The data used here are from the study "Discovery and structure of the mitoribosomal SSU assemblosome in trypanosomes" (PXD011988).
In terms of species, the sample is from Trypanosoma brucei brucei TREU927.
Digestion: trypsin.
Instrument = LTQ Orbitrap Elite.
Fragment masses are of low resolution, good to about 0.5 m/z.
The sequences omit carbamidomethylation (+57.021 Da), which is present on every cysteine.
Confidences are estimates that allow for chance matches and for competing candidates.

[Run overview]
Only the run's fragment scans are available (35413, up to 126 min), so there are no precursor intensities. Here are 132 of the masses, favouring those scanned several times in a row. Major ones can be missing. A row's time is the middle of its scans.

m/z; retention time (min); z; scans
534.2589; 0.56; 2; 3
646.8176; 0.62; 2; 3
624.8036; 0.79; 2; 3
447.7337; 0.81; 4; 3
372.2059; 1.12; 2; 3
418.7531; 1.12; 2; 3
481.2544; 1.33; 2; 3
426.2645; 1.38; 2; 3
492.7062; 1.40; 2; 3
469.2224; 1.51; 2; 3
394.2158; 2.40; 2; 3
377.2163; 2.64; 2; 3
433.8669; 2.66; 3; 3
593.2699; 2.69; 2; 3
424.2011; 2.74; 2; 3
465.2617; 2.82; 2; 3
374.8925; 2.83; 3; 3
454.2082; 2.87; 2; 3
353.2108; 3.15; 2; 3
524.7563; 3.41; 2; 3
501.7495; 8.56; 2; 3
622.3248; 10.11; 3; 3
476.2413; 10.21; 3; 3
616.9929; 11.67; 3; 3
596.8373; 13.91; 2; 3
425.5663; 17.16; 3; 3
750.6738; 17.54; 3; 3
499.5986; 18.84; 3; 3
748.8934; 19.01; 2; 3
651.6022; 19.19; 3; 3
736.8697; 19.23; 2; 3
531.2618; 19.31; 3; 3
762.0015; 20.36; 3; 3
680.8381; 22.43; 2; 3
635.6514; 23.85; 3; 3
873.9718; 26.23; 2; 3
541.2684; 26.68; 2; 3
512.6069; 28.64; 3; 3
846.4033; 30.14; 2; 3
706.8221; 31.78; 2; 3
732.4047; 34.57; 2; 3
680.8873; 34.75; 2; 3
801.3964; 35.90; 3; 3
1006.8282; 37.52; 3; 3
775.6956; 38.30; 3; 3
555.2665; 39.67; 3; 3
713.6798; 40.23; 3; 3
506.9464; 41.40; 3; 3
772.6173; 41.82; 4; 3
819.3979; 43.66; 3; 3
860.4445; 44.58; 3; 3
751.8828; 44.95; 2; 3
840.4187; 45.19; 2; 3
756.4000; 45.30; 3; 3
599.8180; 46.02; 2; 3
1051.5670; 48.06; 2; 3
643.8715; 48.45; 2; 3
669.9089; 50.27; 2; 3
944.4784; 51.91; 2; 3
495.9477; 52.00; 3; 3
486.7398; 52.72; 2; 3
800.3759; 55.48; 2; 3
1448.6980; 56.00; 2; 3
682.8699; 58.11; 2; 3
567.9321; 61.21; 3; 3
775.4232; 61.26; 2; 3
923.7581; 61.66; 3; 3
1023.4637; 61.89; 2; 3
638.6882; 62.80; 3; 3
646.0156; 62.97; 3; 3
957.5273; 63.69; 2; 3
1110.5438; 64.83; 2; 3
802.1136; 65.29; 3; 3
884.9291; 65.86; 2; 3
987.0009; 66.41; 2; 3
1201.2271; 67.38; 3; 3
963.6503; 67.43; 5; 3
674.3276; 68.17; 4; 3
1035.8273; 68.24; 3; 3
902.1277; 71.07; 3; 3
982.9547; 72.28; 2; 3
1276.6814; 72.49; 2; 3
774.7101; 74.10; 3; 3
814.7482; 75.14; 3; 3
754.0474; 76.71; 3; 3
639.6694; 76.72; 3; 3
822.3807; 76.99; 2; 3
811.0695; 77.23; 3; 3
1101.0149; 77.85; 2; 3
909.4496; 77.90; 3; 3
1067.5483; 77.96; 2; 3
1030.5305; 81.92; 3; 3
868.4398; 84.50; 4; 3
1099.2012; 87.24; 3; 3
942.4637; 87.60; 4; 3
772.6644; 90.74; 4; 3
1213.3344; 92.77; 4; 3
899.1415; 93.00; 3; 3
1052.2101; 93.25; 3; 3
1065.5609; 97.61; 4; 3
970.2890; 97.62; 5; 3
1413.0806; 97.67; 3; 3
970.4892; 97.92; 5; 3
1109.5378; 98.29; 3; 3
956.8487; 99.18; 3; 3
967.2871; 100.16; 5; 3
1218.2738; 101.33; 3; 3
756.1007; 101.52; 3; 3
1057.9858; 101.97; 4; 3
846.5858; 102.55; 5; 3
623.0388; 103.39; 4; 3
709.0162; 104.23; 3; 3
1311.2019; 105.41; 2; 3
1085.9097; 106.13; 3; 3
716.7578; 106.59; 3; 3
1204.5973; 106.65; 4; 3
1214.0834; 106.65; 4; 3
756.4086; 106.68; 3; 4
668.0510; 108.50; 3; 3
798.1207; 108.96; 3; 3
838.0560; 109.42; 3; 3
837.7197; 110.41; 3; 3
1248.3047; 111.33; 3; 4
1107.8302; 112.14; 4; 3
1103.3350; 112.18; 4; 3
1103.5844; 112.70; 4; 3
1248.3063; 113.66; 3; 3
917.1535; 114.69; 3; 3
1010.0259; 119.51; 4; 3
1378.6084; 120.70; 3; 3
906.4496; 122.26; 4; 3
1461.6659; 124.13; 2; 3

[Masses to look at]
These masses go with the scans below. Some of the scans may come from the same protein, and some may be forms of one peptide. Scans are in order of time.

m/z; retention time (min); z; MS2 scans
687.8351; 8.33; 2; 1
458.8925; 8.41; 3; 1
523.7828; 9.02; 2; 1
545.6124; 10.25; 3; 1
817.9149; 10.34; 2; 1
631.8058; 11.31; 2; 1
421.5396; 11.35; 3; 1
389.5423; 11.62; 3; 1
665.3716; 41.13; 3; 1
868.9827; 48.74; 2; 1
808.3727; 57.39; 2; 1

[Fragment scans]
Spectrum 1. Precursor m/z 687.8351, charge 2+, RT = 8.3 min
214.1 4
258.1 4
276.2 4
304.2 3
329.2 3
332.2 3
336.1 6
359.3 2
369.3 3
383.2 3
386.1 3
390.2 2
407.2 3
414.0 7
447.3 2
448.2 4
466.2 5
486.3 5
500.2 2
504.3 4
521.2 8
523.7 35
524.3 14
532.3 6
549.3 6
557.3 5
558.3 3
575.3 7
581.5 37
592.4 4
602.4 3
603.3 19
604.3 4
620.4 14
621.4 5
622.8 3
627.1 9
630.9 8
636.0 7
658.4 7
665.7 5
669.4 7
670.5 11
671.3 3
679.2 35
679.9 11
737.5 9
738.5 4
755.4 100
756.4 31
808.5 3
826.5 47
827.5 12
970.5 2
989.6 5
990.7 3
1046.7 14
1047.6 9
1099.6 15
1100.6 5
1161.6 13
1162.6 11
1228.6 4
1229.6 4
Fragment ions: 276.2 y2 +EK; 658.4 y5 +PRE; 755.4 y6 +P; 826.5 y7 +A; 989.6 y8 +Y; 1046.7 y9 +G; 523.7 y9^2+; 1161.6 y10 +D; 581.5 y10^2+; 630.9 y11^2+ +V; 214.1 b2 +NV; 329.2 b3 +D; 386.1 b4 +G; 549.3 b5 +Y; 620.4 b6 +A; 970.5 b9 +PPR; 1099.6 b10 +E; 1228.6 b11 +E; 258.1 y2-18; 737.5 y6-18; 808.5 y7-18; 532.3 b5-17; 602.4 b6-18; 603.3 b6-17; 521.2 a5; 592.4 a6; 679.2 parent-18^2+; 604.3 b6-17 M+1; 621.4 b6 M+1; 756.4 y6 M+1; 827.5 y7 M+1; 990.7 y8 M+1; 1047.6 y9 M+1; 1100.6 b10 M+1; 1162.6 y10 M+1
Best hit: NVDGYAPPREEK (0.99)
From: tRNA pseudouridine synthase A, putative (Tb10.70.0780, Q38AZ7)

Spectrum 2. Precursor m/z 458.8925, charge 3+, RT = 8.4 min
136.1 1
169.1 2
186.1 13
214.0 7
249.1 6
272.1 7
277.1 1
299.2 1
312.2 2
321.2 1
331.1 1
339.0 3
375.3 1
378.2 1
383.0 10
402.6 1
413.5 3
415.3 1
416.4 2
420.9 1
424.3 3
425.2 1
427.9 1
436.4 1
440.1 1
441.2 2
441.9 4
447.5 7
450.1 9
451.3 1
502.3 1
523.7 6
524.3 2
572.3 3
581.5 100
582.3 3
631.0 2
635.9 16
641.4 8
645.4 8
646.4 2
The same neutral mass as scan 1, at another charge and at about the same time. The peaks in common include scan 1's b2, y9^2+, y10^2+ and y11^2+.
Fragment ions: 523.7 y9^2+; 581.5 y10^2+ +D; 631.0 y11^2+ +V; 214.0 b2 +NV; 641.4 y5-17; 186.1 a2
Best hit: NVDGYAPPREEK (0.90)
From: tRNA pseudouridine synthase A, putative (Tb10.70.0780, Q38AZ7)

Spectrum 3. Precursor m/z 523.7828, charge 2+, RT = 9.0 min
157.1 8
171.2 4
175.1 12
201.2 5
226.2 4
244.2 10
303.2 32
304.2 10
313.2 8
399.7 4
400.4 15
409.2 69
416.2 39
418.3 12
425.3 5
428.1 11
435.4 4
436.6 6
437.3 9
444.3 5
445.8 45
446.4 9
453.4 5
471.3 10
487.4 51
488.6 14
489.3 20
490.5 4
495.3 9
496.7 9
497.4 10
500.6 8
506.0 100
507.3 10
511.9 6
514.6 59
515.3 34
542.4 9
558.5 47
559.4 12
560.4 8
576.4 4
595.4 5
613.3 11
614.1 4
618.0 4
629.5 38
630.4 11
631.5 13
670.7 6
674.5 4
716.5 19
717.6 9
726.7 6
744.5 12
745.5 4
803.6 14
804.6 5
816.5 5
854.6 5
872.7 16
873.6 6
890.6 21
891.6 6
Fragment ions: 175.1 y1 +R; 303.2 y2 +Q; 416.2 y3 +L; 487.4 y4 +A; 558.5 y5 +A; 629.5 y6 +A; 716.5 y7 +S; 803.6 y8 +S; 890.6 y9 +S; 445.8 y9^2+; 157.1 b2 +GV; 244.2 b3 +S; 418.3 b5 +SS; 489.3 b6 +A; 560.4 b7 +A; 631.5 b8 +A; 744.5 b9 +L; 226.2 b3-18; 313.2 b4-18; 471.3 b6-18; 542.4 b7-18; 854.6 b10-18; 514.6 parent-18^2+; 488.6 y4 M+1; 490.5 b6 M+1; 559.4 y5 M+1; 630.4 y6 M+1; 717.6 y7 M+1; 745.5 b9 M+1; 804.6 y8 M+1; 891.6 y9 M+1
Best hit: GVSSSAAALQR (0.99)
From: tRNA pseudouridine synthase A, putative (Tb10.70.0780, Q38AZ7)

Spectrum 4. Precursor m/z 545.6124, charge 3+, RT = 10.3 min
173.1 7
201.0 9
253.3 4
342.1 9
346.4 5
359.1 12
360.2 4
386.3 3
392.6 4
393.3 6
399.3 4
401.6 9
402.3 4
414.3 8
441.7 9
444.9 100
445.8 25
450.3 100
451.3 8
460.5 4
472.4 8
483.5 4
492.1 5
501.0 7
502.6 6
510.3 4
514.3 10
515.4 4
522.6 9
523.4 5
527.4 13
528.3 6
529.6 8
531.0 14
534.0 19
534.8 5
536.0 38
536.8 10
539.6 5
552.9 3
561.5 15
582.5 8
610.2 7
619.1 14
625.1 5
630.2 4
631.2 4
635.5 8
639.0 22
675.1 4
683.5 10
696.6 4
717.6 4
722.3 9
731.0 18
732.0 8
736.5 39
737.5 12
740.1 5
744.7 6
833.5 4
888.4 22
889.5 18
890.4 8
Fragment ions: 359.1 y3 +PSR; 472.4 y4 +L; 635.5 y5 +Y; 736.5 y6 +T; 483.5 y8^2+ +ND; 561.5 y9^2+ +R; 619.1 y10^2+ +D; 683.5 y11^2+ +E; 399.3 b3 +LRE; 514.3 b4 +D; 450.3 b7^2+ +RND; 501.0 b8^2+ +T; 582.5 b9^2+ +Y; 639.0 b10^2+ +L; 731.0 b12^2+ +PS; 342.1 y3-17; 253.3 b2-17; 360.2 y3 M+1; 515.4 b4 M+1; 737.5 y6 M+1
Best hit: LREDRNDTYLPSR (0.99)
From: tRNA pseudouridine synthase A, putative (Tb10.70.0780, Q38AZ7)

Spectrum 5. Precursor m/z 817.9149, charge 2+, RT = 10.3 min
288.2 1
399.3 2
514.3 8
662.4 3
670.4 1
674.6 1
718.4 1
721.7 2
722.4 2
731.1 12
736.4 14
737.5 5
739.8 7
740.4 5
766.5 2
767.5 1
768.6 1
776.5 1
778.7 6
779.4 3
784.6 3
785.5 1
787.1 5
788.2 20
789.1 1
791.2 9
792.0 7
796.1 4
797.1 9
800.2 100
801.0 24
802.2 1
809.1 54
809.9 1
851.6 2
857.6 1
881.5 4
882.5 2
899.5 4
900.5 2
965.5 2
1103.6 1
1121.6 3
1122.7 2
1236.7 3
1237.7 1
The same neutral mass as scan 4, at another charge and at about the same time. Shared peaks include scan 4's b3, b4, b12^2+ and y6.
Fragment ions: 736.4 y6; 851.6 y7 +D; 1121.6 y9 +RN; 1236.7 y10 +D; 399.3 b3 +LRE; 514.3 b4 +D; 784.6 b6 +RN; 899.5 b7 +D; 731.1 b12^2+; 766.5 b6-18; 881.5 b7-18; 809.1 parent-18^2+; 737.5 y6 M+1; 785.5 b6 M+1; 900.5 b7 M+1; 1122.7 y9 M+1; 1237.7 y10 M+1
Best hit: LREDRNDTYLPSR (0.99)
From: tRNA pseudouridine synthase A, putative (Tb10.70.0780, Q38AZ7)

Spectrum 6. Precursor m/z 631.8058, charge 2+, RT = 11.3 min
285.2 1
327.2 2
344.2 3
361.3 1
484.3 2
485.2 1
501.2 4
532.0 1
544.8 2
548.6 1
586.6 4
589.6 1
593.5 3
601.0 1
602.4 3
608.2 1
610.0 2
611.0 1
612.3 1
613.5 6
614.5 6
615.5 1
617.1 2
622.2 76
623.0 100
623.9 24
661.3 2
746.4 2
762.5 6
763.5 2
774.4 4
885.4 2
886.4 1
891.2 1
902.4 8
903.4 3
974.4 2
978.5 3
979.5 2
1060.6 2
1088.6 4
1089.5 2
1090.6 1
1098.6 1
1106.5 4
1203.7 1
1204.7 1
Fragment ions: 361.3 y2 +WR; 602.4 y4 +LQ; 762.5 y5 +C; 978.5 y7 +SE; 1106.5 y8 +Q; 501.2 b4; 661.3 b5 +C; 774.4 b6 +L; 902.4 b7 +Q; 746.4 a6; 623.0 parent-18^2+; 763.5 y5 M+1; 903.4 b7 M+1; 979.5 y7 M+1
Best hit: RQSECLQWR (0.99)
From: tRNA pseudouridine synthase A, putative (Tb10.70.0780, Q38AZ7)

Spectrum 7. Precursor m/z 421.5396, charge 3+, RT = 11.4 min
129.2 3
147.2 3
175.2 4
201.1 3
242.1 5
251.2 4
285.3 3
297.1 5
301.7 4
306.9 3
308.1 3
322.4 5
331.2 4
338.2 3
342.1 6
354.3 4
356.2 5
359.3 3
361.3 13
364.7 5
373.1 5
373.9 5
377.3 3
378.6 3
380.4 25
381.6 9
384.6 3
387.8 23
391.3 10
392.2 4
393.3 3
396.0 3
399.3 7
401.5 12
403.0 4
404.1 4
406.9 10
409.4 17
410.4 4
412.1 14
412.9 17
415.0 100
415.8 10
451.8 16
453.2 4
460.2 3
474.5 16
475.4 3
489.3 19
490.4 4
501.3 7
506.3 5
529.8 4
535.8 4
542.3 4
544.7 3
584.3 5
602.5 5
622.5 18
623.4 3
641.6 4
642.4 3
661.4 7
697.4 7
Same neutral mass as scan 6, at another charge and at about the same time. Shared peaks include that scan's b4, b5, y2 and y4.
Fragment ions: 175.2 y1 +R; 361.3 y2 +W; 489.3 y3 +Q; 602.5 y4 +L; 285.3 b2 +RQ; 501.3 b4 +SE; 661.4 b5 +C; 331.2 b5^2+; 387.8 b6^2+ +L; 451.8 b7^2+ +Q; 490.4 y3 M+1
Best hit: RQSECLQWR (0.99)
From: tRNA pseudouridine synthase A, putative (Tb10.70.0780, Q38AZ7)

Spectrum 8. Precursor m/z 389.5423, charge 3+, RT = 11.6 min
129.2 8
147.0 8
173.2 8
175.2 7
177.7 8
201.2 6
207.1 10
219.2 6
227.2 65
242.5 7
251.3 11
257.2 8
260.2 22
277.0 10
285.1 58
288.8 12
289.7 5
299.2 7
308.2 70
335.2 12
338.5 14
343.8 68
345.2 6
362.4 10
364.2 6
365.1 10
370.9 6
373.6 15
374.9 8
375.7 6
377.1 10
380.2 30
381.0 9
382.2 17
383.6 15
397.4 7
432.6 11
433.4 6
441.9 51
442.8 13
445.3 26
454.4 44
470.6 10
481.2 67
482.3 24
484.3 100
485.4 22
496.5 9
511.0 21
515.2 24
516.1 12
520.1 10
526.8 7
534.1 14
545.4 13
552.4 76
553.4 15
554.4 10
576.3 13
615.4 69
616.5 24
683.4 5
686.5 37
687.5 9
Fragment ions: 147.0 y1 +K; 260.2 y2 +I; 484.3 y4 +SH; 615.4 y5 +M; 308.2 y5^2+; 686.5 y6 +A; 343.8 y6^2+; 441.9 y8^2+ +PV; 515.2 y9^2+ +F; 285.1 b2 +HF; 382.2 b3 +P; 481.2 b4 +V; 552.4 b5 +A; 277.0 b5^2+; 683.4 b6 +M; 454.4 b8^2+ +SH; 511.0 b9^2+ +I; 129.2 y1-18; 299.2 y5-18^2+; 364.2 b3-18; 445.3 b8-18^2+; 383.6 parent-18^3+; 482.3 b4 M+1; 485.4 y4 M+1; 553.4 b5 M+1; 616.5 y5 M+1; 687.5 y6 M+1
Best hit: HFPVAMSHIK (0.99)
From: tRNA pseudouridine synthase A, putative (Tb10.70.0780, Q38AZ7)

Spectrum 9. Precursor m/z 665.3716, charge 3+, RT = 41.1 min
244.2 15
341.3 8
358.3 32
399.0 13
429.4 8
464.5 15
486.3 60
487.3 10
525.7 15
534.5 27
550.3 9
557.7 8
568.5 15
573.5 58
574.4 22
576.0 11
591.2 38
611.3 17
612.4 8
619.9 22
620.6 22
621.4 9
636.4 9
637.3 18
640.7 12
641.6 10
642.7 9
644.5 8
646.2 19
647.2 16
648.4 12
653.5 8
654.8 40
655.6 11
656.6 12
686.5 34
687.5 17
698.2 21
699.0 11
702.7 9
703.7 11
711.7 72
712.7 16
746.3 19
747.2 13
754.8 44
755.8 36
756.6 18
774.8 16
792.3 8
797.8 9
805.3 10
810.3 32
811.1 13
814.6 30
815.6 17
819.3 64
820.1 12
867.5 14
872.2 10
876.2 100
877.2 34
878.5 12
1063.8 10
Fragment ions: 244.2 y2 +PK; 358.3 y3 +N; 429.4 y4 +A; 486.3 y5 +G; 573.5 y6 +S; 686.5 y7 +L; 814.6 y8 +Q; 464.5 y9^2+ +L; 619.9 y12^2+ +PDV; 534.5 b10^2+; 591.2 b11^2+ +L; 711.7 b13^2+ +QL; 819.3 b16^2+ +SGA; 876.2 b17^2+ +N; 341.3 y3-17; 702.7 b13-18^2+; 774.8 b15-18^2+; 487.3 y5 M+1; 574.4 y6 M+1; 687.5 y7 M+1; 815.6 y8 M+1
Best hit: TRLNALSPDVLQLSGANPK (0.99)
From: tRNA pseudouridine synthase A, putative (Tb10.70.0780, Q38AZ7)

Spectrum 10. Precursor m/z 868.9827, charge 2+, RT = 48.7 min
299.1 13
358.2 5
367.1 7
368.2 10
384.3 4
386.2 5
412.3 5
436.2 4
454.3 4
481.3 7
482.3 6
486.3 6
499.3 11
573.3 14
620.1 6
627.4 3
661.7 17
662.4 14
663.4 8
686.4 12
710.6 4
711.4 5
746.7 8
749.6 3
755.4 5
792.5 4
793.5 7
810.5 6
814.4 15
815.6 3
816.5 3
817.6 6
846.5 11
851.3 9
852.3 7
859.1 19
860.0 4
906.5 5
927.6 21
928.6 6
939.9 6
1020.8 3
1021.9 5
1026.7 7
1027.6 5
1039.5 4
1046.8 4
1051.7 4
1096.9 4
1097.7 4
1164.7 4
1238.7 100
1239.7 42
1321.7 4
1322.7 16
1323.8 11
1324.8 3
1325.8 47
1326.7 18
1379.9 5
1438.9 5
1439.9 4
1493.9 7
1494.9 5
Relative to scan 9, this peptide measures about 257.14 Da lighter. Shared peaks include scan 9's y3, y5, y6, y7, y8 and y12^2+.
Fragment ions: 358.2 y3 +NPK; 486.3 y5 +GA; 573.3 y6 +S; 686.4 y7 +L; 814.4 y8 +Q; 927.6 y9 +L; 1026.7 y10 +V; 1238.7 y12 +PD; 620.1 y12^2+; 1325.8 y13 +S; 1438.9 y14 +L; 299.1 b3 +LNA; 412.3 b4 +L; 499.3 b5 +S; 711.4 b7 +PD; 810.5 b8 +V; 1051.7 b10 +LQ; 1164.7 b11 +L; 1379.9 b14 +SGA; 1493.9 b15 +N; 481.3 b5-18; 792.5 b8-18; 793.5 b8-17; 906.5 b9-17; 384.3 a4; 815.6 y8 M+1; 928.6 y9 M+1; 1027.6 y10 M+1; 1239.7 y12 M+1; 1326.7 y13 M+1; 1439.9 y14 M+1; 1494.9 b15 M+1
Best hit: LNALSPDVLQLSGANPK (0.99)
From: tRNA pseudouridine synthase A, putative (Tb10.70.0780, Q38AZ7)

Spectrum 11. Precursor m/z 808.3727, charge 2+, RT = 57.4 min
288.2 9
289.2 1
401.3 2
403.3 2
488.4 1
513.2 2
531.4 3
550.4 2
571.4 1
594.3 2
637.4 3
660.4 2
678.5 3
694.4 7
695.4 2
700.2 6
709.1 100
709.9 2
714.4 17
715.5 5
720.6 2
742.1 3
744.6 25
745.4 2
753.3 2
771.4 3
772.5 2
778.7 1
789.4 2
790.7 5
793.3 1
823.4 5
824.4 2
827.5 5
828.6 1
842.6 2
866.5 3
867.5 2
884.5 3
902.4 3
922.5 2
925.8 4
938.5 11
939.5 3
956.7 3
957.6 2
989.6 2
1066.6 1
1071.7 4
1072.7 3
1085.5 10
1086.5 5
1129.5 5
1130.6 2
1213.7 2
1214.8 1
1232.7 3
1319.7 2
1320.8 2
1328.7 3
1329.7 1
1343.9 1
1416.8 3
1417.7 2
Fragment ions: 288.2 y2 +IR; 403.3 y3 +D; 550.4 y4 +F; 637.4 y5 +S; 694.4 y6 +G; 823.4 y7 +E; 938.5 y8 +D; 1085.5 y9 +F; 1232.7 y10 +F; 1416.8 y12 +PS; 709.1 y12^2+; 744.6 y13^2+ +A; 531.4 b6; 1328.7 b13; 513.2 b6-18; 695.4 y6 M+1; 824.4 y7 M+1; 939.5 y8 M+1; 1086.5 y9 M+1; 1329.7 b13 M+1; 1417.7 y12 M+1
Best hit: GAAPSFFDEGSFDIR (0.99)
From: tRNA pseudouridine synthase A, putative (Tb10.70.0780, Q38AZ7)

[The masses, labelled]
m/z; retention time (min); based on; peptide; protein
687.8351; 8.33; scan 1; NVDGYAPPREEK; tRNA pseudouridine synthase A, putative (Q38AZ7)
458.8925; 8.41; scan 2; NVDGYAPPREEK; tRNA pseudouridine synthase A, putative (Q38AZ7)
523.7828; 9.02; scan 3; GVSSSAAALQR; tRNA pseudouridine synthase A, putative (Q38AZ7)
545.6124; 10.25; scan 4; LREDRNDTYLPSR; tRNA pseudouridine synthase A, putative (Q38AZ7)
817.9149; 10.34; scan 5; LREDRNDTYLPSR; tRNA pseudouridine synthase A, putative (Q38AZ7)
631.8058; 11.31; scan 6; RQSECLQWR; tRNA pseudouridine synthase A, putative (Q38AZ7)
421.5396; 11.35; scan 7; RQSECLQWR; tRNA pseudouridine synthase A, putative (Q38AZ7)
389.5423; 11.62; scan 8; HFPVAMSHIK; tRNA pseudouridine synthase A, putative (Q38AZ7)
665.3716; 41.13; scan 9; TRLNALSPDVLQLSGANPK; tRNA pseudouridine synthase A, putative (Q38AZ7)
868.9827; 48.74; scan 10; LNALSPDVLQLSGANPK; tRNA pseudouridine synthase A, putative (Q38AZ7)
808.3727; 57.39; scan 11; GAAPSFFDEGSFDIR; tRNA pseudouridine synthase A, putative (Q38AZ7)

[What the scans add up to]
- Scans 1, 2, 3, 4, 5, 6, 7, 8, 9, 10 and 11: 8 peptides of tRNA pseudouridine synthase A, putative (Tb10.70.0780, Q38AZ7). These scans cover residues 39-49, 65-74, 99-125, 130-138, 146-164 and 216-228 of its 688 residues.